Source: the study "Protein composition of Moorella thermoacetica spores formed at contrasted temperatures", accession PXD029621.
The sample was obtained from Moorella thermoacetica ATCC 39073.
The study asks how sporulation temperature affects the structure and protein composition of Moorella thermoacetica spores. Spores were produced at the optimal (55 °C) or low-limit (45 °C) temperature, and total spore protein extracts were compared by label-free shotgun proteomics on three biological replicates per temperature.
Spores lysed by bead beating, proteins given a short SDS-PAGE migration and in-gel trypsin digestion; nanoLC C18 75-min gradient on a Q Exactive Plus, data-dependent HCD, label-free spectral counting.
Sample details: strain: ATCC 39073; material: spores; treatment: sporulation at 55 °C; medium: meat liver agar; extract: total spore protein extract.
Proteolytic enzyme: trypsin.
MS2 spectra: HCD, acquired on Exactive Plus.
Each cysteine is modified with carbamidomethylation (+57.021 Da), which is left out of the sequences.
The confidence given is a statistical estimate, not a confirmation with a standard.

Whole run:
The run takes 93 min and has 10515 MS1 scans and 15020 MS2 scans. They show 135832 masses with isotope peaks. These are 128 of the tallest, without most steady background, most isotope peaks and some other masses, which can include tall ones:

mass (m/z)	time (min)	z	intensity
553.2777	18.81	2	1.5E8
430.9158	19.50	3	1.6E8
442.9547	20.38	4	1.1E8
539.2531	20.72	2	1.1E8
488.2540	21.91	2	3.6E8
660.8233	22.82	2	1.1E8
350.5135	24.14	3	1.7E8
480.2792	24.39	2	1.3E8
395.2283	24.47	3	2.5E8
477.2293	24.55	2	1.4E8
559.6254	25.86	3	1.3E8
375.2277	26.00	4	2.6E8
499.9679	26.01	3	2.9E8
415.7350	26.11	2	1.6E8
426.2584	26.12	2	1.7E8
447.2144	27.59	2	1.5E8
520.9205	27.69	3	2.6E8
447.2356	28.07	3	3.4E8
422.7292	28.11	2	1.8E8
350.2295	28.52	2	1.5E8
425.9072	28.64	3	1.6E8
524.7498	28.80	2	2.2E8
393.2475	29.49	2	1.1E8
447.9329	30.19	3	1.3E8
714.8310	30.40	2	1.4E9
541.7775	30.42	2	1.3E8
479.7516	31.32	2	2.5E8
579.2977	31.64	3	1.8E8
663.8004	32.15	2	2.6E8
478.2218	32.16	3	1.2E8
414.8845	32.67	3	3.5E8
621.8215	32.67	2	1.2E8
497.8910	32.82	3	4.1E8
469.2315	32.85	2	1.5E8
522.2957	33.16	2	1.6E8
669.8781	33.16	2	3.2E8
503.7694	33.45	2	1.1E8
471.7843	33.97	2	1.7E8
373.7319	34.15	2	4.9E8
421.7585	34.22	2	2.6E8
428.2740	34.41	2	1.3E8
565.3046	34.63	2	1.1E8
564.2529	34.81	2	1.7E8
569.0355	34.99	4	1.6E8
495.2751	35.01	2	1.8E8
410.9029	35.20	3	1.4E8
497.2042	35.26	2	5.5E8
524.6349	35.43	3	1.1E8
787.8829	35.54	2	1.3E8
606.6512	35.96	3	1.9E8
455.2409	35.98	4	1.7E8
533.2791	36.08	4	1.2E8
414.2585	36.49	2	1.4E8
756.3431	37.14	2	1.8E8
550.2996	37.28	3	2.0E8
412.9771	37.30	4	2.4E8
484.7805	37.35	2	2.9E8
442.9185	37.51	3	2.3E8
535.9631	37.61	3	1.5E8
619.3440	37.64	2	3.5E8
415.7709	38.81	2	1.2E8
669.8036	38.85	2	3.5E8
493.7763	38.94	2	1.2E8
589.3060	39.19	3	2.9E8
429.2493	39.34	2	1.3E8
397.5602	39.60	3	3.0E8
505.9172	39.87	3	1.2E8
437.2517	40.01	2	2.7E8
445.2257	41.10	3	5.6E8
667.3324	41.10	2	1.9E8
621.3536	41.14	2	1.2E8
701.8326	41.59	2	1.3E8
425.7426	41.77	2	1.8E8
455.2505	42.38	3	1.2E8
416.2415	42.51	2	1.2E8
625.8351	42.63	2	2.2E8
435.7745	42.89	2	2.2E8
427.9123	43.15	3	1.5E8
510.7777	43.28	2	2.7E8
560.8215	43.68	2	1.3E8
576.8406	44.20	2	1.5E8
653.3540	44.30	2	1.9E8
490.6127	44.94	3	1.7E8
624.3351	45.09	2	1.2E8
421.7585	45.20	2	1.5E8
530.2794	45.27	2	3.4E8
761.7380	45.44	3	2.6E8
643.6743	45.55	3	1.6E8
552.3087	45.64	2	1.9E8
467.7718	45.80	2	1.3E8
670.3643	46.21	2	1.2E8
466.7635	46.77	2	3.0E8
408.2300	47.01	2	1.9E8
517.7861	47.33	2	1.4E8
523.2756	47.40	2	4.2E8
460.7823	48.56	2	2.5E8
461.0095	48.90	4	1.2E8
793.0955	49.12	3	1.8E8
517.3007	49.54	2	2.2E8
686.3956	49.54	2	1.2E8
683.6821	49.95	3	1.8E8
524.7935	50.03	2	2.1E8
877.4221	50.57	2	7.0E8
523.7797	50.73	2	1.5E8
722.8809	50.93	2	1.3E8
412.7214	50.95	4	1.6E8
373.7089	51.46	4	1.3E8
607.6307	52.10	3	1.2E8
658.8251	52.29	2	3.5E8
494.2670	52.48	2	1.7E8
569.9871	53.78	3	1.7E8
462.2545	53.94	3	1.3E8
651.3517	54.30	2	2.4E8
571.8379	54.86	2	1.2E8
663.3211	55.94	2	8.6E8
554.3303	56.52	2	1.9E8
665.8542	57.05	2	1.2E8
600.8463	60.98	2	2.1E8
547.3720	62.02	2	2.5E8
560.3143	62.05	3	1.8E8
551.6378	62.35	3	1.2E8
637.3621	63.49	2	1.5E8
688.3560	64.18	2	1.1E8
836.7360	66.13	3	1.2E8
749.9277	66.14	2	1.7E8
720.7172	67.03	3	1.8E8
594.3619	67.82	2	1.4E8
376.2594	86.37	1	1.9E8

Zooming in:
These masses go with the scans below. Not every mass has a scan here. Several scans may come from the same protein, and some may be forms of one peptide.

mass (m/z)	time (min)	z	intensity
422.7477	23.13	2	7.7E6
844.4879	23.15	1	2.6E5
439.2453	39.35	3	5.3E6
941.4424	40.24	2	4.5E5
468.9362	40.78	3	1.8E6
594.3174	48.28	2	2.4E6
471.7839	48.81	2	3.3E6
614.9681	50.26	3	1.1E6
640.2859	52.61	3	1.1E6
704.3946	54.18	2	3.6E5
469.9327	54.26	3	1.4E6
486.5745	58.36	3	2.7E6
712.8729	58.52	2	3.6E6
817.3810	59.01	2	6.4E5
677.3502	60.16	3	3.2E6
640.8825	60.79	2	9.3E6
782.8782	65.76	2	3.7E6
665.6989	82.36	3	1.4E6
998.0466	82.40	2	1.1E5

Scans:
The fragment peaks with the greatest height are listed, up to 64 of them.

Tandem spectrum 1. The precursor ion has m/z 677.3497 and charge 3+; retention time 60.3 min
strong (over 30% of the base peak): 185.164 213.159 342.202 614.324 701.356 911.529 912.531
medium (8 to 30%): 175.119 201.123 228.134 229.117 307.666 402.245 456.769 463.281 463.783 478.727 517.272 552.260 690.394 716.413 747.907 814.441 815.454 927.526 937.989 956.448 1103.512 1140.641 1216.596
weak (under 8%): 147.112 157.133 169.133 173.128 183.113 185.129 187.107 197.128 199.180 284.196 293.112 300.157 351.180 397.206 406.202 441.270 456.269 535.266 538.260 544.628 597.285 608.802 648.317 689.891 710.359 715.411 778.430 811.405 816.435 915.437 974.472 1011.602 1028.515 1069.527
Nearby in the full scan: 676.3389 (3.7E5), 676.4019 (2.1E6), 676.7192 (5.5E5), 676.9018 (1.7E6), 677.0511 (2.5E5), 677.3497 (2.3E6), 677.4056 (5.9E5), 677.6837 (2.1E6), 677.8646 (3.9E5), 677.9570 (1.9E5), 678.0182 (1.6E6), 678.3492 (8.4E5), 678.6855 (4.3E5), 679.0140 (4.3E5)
Putative peptide: FPQSHLTYELLSPDLNR (prob. 99%)
Peak labels: y1 = 175.119; y3 = 402.245; y4 = 517.272; y5 = 614.324; y5²⁺ = 307.666; y6 = 701.356; y6²⁺ = 351.180; y7 = 814.441; y8 = 927.526; b6 = 710.359; b7 = 811.405; b8 = 974.472; b9 = 1103.512; b9²⁺ = 552.260; b10 = 1216.596; b10²⁺ = 608.802; b7-H2O²⁺ = 397.206

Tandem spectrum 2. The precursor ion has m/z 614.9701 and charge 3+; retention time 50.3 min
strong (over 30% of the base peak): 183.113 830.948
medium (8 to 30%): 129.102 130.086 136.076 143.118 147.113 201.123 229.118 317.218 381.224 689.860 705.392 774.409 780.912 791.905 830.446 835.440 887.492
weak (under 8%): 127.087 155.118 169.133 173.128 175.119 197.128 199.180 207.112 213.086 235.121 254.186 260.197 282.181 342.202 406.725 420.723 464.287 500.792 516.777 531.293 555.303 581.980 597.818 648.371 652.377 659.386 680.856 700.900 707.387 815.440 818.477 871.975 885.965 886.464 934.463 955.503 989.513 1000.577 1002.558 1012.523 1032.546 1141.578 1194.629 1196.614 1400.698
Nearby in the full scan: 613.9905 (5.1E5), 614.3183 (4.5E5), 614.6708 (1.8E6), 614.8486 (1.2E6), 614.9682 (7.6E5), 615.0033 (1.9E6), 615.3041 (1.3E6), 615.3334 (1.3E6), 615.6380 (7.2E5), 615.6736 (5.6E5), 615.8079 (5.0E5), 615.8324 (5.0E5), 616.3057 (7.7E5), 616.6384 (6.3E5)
Putative peptide: VETGDSIYYYASIPHK (prob. 90%)
Peak labels: y1 = 147.113; y3 = 381.224; y6 = 652.377; y7 = 815.440; b2 = 229.118; y1-H2O = 129.102; y1-NH3 = 130.086; a2 = 201.123; immonium Y = 136.076

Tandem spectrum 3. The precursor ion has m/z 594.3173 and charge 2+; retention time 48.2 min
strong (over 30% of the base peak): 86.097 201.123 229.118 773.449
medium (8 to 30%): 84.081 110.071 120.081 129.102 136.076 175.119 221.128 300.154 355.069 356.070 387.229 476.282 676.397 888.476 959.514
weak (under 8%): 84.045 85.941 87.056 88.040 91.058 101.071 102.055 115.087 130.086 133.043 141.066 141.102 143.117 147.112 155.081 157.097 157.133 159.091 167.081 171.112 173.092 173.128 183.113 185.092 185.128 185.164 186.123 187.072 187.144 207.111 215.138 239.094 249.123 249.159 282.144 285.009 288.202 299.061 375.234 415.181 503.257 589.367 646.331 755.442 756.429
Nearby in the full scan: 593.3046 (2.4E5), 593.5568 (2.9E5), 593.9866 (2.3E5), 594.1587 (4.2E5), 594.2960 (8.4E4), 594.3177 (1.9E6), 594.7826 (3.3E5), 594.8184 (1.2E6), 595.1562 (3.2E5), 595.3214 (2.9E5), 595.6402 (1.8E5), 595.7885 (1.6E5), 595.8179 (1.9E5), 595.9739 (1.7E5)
Putative peptide: DLADPSITSLR (prob. 99%)
Peak labels: y1 = 175.119; y2 = 288.202; y3 = 375.234; y4 = 476.282; y5 = 589.367; y6 = 676.397; y7 = 773.449; y7²⁺ = 387.229; y8 = 888.476; y9 = 959.514; b2 = 229.118; b3 = 300.154; b4 = 415.181; y7-H2O = 755.442; y7-NH3 = 756.429; b3-H2O = 282.144; a1 = 88.040; a2 = 201.123; int. PS-CO = 157.097; int. LA-CO = 157.133; int. PS-H2O = 167.081; int. PS = 185.092; int. LA = 185.128; int. AD = 187.072; int. IT-CO = 187.144; int. IT = 215.138; immonium L/I = 86.097

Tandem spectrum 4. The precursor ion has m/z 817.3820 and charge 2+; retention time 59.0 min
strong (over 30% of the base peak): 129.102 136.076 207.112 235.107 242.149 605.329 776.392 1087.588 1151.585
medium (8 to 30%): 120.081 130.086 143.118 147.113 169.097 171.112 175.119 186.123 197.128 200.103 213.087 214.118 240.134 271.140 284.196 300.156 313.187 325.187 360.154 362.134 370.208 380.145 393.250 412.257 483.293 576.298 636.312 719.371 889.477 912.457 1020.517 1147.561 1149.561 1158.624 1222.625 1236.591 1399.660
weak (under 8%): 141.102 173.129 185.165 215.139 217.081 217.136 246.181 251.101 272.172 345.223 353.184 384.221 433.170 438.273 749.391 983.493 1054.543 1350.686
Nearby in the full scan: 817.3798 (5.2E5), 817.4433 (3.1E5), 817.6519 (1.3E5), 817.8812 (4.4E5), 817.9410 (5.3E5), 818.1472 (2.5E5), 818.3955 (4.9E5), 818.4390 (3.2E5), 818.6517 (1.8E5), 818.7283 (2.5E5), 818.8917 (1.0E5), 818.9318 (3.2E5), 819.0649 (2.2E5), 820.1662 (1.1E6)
Putative peptide: YAYSEMLGNPDFVK (prob. 99%)
Peak labels: y1 = 147.113; y2 = 246.181; y3 = 393.250; y5 = 605.329; y6 = 719.371; y7 = 776.392; y8 = 889.477; y9 = 1020.517; y10 = 1149.561; y11 = 1236.591; y12 = 1399.660; b2 = 235.107; y1-H2O = 129.102; y1-NH3 = 130.086; a2 = 207.112; int. PDF = 360.154; int. YSE-H2O = 362.134; int. YSE = 380.145; immonium F = 120.081; immonium Y = 136.076

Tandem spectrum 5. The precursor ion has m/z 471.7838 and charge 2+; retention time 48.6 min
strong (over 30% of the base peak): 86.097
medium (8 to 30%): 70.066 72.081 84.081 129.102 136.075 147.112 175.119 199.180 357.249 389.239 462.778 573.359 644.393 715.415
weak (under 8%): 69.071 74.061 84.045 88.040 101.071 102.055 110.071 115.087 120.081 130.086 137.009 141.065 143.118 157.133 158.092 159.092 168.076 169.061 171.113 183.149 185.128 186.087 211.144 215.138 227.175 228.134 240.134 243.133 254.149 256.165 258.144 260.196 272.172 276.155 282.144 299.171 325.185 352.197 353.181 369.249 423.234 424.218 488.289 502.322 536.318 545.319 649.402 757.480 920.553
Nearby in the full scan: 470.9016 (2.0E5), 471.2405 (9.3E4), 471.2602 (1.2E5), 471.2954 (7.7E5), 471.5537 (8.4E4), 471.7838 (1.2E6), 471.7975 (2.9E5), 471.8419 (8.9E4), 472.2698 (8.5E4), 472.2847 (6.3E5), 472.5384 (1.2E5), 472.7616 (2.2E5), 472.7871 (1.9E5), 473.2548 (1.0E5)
Putative peptide: QGLAAILEK (prob. 99%)
Peak labels: y1 = 147.112; y2 = 276.155; y3 = 389.239; y4 = 502.322; y5 = 573.359; y6 = 644.393; y7 = 757.480; b2 = 186.087; b3 = 299.171; y1-H2O = 129.102; y1-NH3 = 130.086; y2-H2O = 258.144; b2-H2O = 168.076; b2-NH3 = 169.061; b3-NH3 = 282.144; b4-H2O = 352.197; b4-NH3 = 353.181; b5-H2O = 423.234; b5-NH3 = 424.218; b6-H2O = 536.318; b7-H2O = 649.402; a1 = 101.071; a2 = 158.092; precursor-H2O²⁺ = 462.778; int. GL-CO = 143.118; int. LA-CO = 157.133; int. GL = 171.113; int. LA = 185.128; int. IL-CO = 199.180; int. LE-CO = 215.138; int. IL = 227.175; int. LE = 243.133; int. LAA = 256.165; int. LAAI = 369.249; immonium E-H2O = 84.045; immonium K-NH3 = 84.081; immonium L/I = 86.097; immonium E = 102.055

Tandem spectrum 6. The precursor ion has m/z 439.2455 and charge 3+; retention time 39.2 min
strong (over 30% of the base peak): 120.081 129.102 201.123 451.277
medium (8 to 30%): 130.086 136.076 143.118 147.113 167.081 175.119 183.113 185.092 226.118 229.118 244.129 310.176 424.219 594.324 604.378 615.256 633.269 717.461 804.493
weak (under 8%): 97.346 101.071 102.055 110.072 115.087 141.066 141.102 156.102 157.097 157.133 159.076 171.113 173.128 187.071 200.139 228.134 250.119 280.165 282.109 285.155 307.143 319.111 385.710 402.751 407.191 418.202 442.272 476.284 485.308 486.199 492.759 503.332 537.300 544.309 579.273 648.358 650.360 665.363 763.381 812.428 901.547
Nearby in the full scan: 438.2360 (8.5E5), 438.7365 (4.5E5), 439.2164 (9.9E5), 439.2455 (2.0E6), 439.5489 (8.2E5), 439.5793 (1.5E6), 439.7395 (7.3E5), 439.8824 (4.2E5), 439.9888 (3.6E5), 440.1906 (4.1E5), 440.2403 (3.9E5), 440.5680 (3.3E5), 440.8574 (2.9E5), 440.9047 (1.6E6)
Compared with scan 3, the neutral mass is about 128.09 Da heavier. Recurring here: scan 3's b2. Shifted by that mass: scan 3's y3 to 503.332 (y4 here), y4 to 604.378 (y5 here), y5 to 717.461 (y6 here), y6 to 804.493 (y7 here), y7 to 901.547 (y8 here).
Putative peptide: DLADPSITSLRK (prob. 99%)
Peak labels: y1 = 147.113; y4 = 503.332; y5 = 604.378; y6 = 717.461; y7 = 804.493; y7²⁺ = 402.751; y8 = 901.547; y8²⁺ = 451.277; y10²⁺ = 544.309; b2 = 229.118; y1-H2O = 129.102; y1-NH3 = 130.086; y3-NH3²⁺ = 200.139; y8-H2O²⁺ = 442.272; a2 = 201.123
Probable second peptide in the scan: EMDKFAGINYK (3+, m/z 439.22): y2 = 310.176; y3 = 424.219; y4 = 537.300; y5 = 594.324; y6 = 665.363; y7 = 812.428

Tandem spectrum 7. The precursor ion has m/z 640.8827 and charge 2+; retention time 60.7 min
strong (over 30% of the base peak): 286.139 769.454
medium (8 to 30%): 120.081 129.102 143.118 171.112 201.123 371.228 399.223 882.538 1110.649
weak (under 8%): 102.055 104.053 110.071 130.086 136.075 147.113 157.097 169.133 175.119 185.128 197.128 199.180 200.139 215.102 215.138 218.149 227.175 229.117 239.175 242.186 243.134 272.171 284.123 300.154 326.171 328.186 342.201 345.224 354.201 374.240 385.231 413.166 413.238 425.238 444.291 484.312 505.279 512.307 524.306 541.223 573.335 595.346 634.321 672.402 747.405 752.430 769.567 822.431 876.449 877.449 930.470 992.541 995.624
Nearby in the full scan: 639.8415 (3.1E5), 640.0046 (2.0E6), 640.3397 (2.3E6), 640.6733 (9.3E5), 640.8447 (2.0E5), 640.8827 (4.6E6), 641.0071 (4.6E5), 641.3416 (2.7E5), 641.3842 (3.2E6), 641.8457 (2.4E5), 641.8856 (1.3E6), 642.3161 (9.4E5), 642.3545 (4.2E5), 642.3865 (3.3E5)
Putative peptide: AVDIIPVEVVAR (prob. 99%)
Peak labels: y1 = 175.119; y3 = 345.224; y4 = 444.291; y5 = 573.335; y6 = 672.402; y7 = 769.454; y7²⁺ = 385.231; y8 = 882.538; y9 = 995.624; y10 = 1110.649; b2 = 171.112; b3 = 286.139; b4 = 399.223; b5 = 512.307; y7-NH3 = 752.430; a2 = 143.118; a4 = 371.228; a5 = 484.312; int. PV-CO = 169.133; int. PV = 197.128; int. II-CO = 199.180; int. DI-CO = 201.123; int. VD = 215.102; int. II = 227.175; int. DI = 229.117; int. PVE = 326.171; int. VDI = 328.186; int. DII = 342.201; int. PVEV = 425.238; int. PVEVV = 524.306; int. PVEVVA = 595.346; immonium E = 102.055
Probable second peptide in the scan: LKPGEEQFLELEMGVAK (3+, m/z 640.01): y1 = 147.113; y2 = 218.149; b2 = 242.186; y4 = 374.240; y5 = 505.279; y6 = 634.321; y7 = 747.405; y8 = 876.449

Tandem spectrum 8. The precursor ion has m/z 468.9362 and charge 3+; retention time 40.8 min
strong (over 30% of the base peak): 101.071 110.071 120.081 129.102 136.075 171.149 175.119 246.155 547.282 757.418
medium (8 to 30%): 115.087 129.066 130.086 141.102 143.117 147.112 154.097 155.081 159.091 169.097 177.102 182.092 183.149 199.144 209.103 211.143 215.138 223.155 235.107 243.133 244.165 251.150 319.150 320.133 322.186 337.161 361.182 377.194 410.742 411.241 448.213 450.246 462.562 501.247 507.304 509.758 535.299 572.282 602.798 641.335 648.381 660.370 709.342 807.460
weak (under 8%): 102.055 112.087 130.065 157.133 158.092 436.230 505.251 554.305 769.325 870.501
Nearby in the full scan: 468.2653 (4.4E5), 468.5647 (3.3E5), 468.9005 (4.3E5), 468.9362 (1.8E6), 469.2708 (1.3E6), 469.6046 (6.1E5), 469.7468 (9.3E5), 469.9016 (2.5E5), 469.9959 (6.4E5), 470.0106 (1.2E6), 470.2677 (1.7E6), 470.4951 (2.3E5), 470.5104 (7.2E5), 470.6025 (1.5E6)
Putative peptide: VVQAHIPIVSDAR (prob. 99%)
Peak labels: y1 = 175.119; y2 = 246.155; y3 = 361.182; y4 = 448.213; y5 = 547.282; y6 = 660.370; y7 = 757.418; y8 = 870.501; b2 = 199.144; b5 = 535.299; b6 = 648.381; y1-NH3 = 158.092; a2 = 171.149; a5 = 507.304; int. AHI = 322.186; int. QAH = 337.161; int. VQAH = 436.230; int. QAHI = 450.246; immonium Q = 101.071; immonium H = 110.071; immonium R-NH3 = 112.087

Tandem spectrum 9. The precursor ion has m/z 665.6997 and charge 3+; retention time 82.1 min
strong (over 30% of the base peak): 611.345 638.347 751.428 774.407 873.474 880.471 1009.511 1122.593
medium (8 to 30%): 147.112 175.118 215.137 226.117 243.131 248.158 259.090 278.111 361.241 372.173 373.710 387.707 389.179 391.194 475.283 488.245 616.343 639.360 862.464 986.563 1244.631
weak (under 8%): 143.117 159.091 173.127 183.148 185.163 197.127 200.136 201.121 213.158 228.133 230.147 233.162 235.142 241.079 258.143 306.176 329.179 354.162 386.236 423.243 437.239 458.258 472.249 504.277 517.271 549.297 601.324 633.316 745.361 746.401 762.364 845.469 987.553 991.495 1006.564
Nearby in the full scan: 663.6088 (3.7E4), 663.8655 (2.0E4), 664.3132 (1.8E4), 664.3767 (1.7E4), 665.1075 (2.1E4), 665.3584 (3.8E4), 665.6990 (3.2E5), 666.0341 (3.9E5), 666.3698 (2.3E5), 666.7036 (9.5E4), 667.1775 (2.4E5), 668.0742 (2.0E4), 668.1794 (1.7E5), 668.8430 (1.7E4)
Putative peptide: SGLKPQYVLEELYNLTK (prob. 99%)
Peak labels: y1 = 147.112; y2 = 248.158; y3 = 361.241; y4 = 475.283; y5 = 638.347; y6 = 751.428; y7 = 880.471; y8 = 1009.511; y9 = 1122.593; b3 = 258.143; b4 = 386.236; b6 = 611.345; b6²⁺ = 306.176; b7 = 774.407; b7²⁺ = 387.707; b8 = 873.474; b8²⁺ = 437.239; b9 = 986.563; b11 = 1244.631; y4-NH3 = 458.258; y7-H2O = 862.464; y8-H2O = 991.495; b10-H2O²⁺ = 549.297; a3 = 230.147; int. VL-CO = 185.163; int. LT-H2O = 197.127; int. NL-CO = 200.136; int. VL = 213.158; int. LT = 215.137; int. PQ = 226.117; int. NL = 228.133; int. EE-H2O = 241.079; int. LE = 243.131; int. EE = 259.090; int. YN = 278.111; int. NLT = 329.179; int. LEE-H2O = 354.162; int. LEE = 372.173; int. PQY = 389.179; int. QYV = 391.194; int. PQYV = 488.245; int. QYVL = 504.277; int. KPQY = 517.271; int. PQYVL = 601.324

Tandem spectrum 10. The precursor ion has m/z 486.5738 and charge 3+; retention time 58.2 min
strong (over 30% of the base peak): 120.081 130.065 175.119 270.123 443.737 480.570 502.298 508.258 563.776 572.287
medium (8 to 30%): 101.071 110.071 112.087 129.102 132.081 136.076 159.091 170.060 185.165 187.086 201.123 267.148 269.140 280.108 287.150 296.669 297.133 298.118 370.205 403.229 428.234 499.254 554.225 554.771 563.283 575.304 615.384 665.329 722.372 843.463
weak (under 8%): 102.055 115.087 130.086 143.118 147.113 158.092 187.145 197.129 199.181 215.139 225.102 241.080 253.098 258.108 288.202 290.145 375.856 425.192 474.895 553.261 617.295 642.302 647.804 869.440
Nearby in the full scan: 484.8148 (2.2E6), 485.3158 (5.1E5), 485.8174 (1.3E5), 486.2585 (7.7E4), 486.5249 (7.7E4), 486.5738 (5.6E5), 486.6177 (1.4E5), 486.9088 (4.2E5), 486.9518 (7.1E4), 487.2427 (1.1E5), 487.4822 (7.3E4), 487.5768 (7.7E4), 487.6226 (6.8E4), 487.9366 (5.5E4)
Putative peptide: QWQEFFFNRR (prob. 99%)
Peak labels: y1 = 175.119; y4²⁺ = 296.669; y5²⁺ = 370.205; y6²⁺ = 443.737; y7²⁺ = 508.258; y8²⁺ = 572.287; y9²⁺ = 665.329; b9²⁺ = 642.302; y1-NH3 = 158.092; y3-NH3 = 428.234; y4-NH3 = 575.304; y5-NH3 = 722.372; y6-NH3 = 869.440; y7-H2O²⁺ = 499.254; y8-H2O²⁺ = 563.283; y8-NH3²⁺ = 563.776; b2-H2O = 297.133; b2-NH3 = 298.118; b3-H2O = 425.192; a1 = 101.071; a2 = 287.150; precursor-H2O³⁺ = 480.570; int. QE = 258.108; immonium E = 102.055; immonium R-NH3 = 112.087; immonium F = 120.081; immonium W = 159.091
Probable second peptide in the scan: ILKEDPFIVLDR (3+, m/z 486.62): y2 = 290.145; y3 = 403.229; y4 = 502.298; y5 = 615.384; b7 = 843.463

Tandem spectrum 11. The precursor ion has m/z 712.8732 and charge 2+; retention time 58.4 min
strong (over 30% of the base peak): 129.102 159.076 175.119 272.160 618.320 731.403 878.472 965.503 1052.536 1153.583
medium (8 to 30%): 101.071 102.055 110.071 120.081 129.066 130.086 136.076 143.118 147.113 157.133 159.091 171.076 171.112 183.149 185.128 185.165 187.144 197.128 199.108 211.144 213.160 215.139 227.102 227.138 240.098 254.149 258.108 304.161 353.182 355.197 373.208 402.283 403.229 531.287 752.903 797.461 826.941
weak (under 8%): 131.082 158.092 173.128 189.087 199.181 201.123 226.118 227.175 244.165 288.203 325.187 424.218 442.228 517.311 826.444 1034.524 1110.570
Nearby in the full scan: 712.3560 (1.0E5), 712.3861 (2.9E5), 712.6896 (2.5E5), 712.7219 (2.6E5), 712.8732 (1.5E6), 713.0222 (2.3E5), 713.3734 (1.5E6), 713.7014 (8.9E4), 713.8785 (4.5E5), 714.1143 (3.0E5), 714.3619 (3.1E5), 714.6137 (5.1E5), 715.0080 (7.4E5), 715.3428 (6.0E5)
Putative peptide: TGLTSSFLSQVER (prob. 99%)
Peak labels: y1 = 175.119; y2 = 304.161; y3 = 403.229; y4 = 531.287; y5 = 618.320; y6 = 731.403; y7 = 878.472; y8 = 965.503; y9 = 1052.536; y10 = 1153.583; b2 = 159.076; b3 = 272.160; b4 = 373.208; y1-NH3 = 158.092; y9-H2O = 1034.524; b3-H2O = 254.149; b4-H2O = 355.197; b5-H2O = 442.228; a2 = 131.082; a3 = 244.165; int. GL-CO = 143.118; int. TS-H2O = 171.076; int. GL = 171.112; int. LS-CO = 173.128; int. LT-CO = 187.144; int. TS = 189.087; int. LT-H2O = 197.128; int. LS = 201.123; int. LT = 215.139; immonium Q = 101.071; immonium E = 102.055; immonium F = 120.081

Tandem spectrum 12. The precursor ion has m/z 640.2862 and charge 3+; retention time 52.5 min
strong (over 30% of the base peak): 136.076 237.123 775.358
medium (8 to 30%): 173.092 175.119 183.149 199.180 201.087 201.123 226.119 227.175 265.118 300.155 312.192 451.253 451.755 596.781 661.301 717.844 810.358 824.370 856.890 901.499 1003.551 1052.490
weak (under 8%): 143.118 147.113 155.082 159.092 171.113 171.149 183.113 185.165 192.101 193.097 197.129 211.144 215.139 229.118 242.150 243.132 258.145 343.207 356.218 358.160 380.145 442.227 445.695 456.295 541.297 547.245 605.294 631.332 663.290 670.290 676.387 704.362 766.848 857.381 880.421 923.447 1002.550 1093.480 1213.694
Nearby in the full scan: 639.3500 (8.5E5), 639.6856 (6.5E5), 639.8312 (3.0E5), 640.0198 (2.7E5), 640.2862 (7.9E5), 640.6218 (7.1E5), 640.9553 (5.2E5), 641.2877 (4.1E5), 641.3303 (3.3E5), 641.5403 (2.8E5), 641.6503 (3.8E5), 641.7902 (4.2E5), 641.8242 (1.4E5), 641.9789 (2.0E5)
Putative peptide: no confident match
Part of the spectrum fits: AEVVAAYPITPQSTIVEK (3+, m/z 639.35): y1 = 147.113; b2 = 201.087; b3 = 300.155; b6 = 541.297; y6 = 676.387; b7 = 704.362; y8 = 901.499; y9 = 1002.550

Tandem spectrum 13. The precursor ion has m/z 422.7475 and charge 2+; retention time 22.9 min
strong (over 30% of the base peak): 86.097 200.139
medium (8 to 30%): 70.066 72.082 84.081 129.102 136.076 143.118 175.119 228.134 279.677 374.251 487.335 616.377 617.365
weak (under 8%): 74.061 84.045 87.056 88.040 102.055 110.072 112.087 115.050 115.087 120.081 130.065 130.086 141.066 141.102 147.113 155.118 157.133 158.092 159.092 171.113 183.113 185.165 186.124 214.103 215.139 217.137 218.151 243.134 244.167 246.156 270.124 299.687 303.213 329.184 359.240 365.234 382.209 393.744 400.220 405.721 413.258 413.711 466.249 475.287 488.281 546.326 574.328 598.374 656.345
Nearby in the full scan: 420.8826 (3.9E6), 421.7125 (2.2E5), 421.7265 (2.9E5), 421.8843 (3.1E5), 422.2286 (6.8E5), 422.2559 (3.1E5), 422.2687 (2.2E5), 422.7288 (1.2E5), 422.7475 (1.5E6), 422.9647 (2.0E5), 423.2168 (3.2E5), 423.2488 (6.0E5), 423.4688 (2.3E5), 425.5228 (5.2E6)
Putative peptide: NIAAGSLAK (prob. 99%)
Peak labels: y1 = 147.113; y2 = 218.151; y5 = 475.287; y6 = 546.326; y7 = 617.365; b2 = 228.134; y1-H2O = 129.102; y1-NH3 = 130.086; a1 = 87.056; a2 = 200.139; int. AGSL = 329.184; immonium K-NH3 = 84.081; immonium L/I = 86.097

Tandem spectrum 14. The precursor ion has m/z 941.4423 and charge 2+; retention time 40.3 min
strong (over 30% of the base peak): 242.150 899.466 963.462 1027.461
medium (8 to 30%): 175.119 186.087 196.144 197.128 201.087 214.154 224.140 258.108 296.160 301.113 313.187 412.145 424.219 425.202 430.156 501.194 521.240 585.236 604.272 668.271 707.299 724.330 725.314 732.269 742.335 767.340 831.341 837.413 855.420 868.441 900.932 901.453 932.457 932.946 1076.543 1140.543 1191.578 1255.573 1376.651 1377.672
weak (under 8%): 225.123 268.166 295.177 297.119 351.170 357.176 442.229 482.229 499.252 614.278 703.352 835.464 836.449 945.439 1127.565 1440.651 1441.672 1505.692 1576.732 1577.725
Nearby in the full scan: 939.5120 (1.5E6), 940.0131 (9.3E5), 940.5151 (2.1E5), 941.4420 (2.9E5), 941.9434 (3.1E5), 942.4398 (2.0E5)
Putative peptide: QLAEGQDIPVVM[Oxidation]SMM[Dioxidation]GK (prob. 35%); or QLAEGQDIPVVM[Oxidation]SM[Dioxidation]MGK (prob. 30%); or QLAEGQDIPVVMSM[Dioxidation]M[Oxidation]GK (prob. 25%)
The site of the modification is ambiguous.
Peak labels (top candidate): y5 = 585.236; y6 = 732.269; y7 = 831.341; y9 = 1027.461; y10 = 1140.543; y11 = 1255.573; y13 = 1440.651; b2 = 242.150; b3 = 313.187; b4 = 442.229; b5 = 499.252; b7 = 742.335; b8 = 855.420; y6-CH4SO = 668.271; y7-CH4SO = 767.340; y9-CH4SO = 963.462; y10-CH4SO = 1076.543; y11-CH4SO = 1191.578; y13-CH4SO = 1376.651; y14-CH4SO = 1505.692; y15-CH4SO = 1576.732; b2-H2O = 224.140; b2-NH3 = 225.123; b3-H2O = 295.177; b3-NH3 = 296.160; b4-H2O = 424.219; b4-NH3 = 425.202; b5-NH3 = 482.229; b7-H2O = 724.330; b7-NH3 = 725.314; b8-H2O = 837.413; a2 = 214.154; int. GQ = 186.087; int. PV = 197.128; int. AE = 201.087; int. AEG = 258.108; int. GQD = 301.113; int. QDI = 357.176; int. EGQD = 430.156; y15-CH4SO+i = 1577.725

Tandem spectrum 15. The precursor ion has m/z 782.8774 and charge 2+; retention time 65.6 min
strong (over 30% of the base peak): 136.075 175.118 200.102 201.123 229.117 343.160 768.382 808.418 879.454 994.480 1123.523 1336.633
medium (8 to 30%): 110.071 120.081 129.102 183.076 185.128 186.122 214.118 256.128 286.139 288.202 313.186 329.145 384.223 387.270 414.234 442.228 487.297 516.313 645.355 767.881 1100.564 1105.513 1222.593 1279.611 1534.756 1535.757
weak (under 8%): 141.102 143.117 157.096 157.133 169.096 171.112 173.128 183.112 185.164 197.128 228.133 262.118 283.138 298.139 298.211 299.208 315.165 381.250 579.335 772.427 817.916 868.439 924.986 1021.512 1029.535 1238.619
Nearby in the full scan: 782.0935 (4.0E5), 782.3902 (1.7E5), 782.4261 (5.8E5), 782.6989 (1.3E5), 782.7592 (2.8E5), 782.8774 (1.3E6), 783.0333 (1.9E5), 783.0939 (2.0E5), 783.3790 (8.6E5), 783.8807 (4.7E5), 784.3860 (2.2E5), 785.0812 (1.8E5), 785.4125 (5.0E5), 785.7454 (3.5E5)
Putative peptide: DLGGVEDAYEEVLR (prob. 99%)
Peak labels: y1 = 175.118; y2 = 288.202; y3 = 387.270; y4 = 516.313; y5 = 645.355; y6 = 808.418; y7 = 879.454; y8 = 994.480; y9 = 1123.523; y10 = 1222.593; y11 = 1279.611; y12 = 1336.633; b2 = 229.117; b3 = 286.139; b4 = 343.160; b5 = 442.228; y9-H2O = 1105.513; a2 = 201.123; a4 = 315.165; a5 = 414.234; int. GV-CO = 129.102; int. LG-CO = 143.117; int. GV = 157.096; int. LG = 171.112; int. GGV = 214.118; int. LGG = 228.133; immonium Y = 136.075

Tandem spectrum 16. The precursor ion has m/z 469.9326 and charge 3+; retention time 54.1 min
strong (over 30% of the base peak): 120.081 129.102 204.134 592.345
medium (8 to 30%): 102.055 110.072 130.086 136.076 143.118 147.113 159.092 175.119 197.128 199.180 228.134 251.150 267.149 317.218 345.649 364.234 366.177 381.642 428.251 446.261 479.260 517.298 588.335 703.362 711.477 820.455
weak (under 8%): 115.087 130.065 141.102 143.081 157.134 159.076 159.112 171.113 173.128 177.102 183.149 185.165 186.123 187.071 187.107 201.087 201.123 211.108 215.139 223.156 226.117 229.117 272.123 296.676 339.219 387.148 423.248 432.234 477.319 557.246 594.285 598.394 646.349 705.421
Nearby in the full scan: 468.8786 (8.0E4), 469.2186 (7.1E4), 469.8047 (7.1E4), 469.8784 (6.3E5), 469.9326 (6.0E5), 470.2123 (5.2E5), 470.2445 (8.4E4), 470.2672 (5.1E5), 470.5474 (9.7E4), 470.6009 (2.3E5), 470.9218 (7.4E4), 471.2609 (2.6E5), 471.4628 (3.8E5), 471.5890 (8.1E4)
Putative peptide: IIHIDIDAAEIGK (prob. 99%)
Peak labels: y1 = 147.113; y2 = 204.134; y3 = 317.218; y3²⁺ = 159.112; y4 = 446.261; y5 = 517.298; y6 = 588.335; y7 = 703.362; b3 = 364.234; b4 = 477.319; b5 = 592.345; b5²⁺ = 296.676; b7 = 820.455; y1-H2O = 129.102; y1-NH3 = 130.086; y2-H2O = 186.123; y2-NH3 = 187.107; y4-H2O = 428.251; a2 = 199.180; int. AAE = 272.123; int. HID = 366.177; int. DAAE = 387.148; int. IHID = 479.260; immonium E = 102.055; immonium H = 110.072

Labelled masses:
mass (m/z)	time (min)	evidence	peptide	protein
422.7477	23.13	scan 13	NIAAGSLAK	purC
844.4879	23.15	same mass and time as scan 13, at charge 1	NIAAGSLAK	purC
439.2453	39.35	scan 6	DLADPSITSLRK	Transcriptional regulator, MerR family (Q2RGY9)
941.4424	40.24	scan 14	QLAEGQDIPVVM[Oxidation]SMM[Dioxidation]GK (site uncertain)	Acetolactate synthase (Q2RG94)
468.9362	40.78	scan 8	VVQAHIPIVSDAR	Acetolactate synthase (Q2RG94)
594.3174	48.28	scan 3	DLADPSITSLR	Transcriptional regulator, MerR family (Q2RGY9)
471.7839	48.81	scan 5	QGLAAILEK	Acetolactate synthase (Q2RG94)
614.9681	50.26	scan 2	VETGDSIYYYASIPHK	Transcriptional regulator, MerR family (Q2RGY9)
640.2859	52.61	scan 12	unknown	-
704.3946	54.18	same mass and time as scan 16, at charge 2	IIHIDIDAAEIGK	Acetolactate synthase (Q2RG94)
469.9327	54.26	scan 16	IIHIDIDAAEIGK	Acetolactate synthase (Q2RG94)
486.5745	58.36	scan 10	QWQEFFFNRR	Acetolactate synthase (Q2RG94)
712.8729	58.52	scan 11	TGLTSSFLSQVER	Transcriptional regulator, MerR family (Q2RGY9)
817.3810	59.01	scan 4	YAYSEMLGNPDFVK	Acetolactate synthase (Q2RG94)
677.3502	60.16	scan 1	FPQSHLTYELLSPDLNR	Transcriptional regulator, MerR family (Q2RGY9)
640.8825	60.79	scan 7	AVDIIPVEVVAR	purC
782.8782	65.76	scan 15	DLGGVEDAYEEVLR	purC
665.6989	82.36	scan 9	SGLKPQYVLEELYNLTK	Acetolactate synthase (Q2RG94)
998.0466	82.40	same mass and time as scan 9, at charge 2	SGLKPQYVLEELYNLTK	Acetolactate synthase (Q2RG94)

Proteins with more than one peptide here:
- Scans 1, 2, 3, 6 and 11: 5 peptides of Transcriptional regulator, MerR family (Moth_2004, Q2RGY9). These scans cover residues 24-48, 81-97 and 143-158 of its 178 residues.
- Scans 4, 5, 8, 9, 10, 14 and 16: 7 peptides of Acetolactate synthase (Moth_2258, Q2RG94). These scans cover residues 235-251, 307-341, 369-385 and 482-505 of its 569 residues.
- Scans 7, 13 and 15: 3 peptides of Phosphoribosylaminoimidazole-succinocarboxamide synthase (purC, Q2RGU2). These scans cover residues 84-104 and 218-231 of its 244 residues.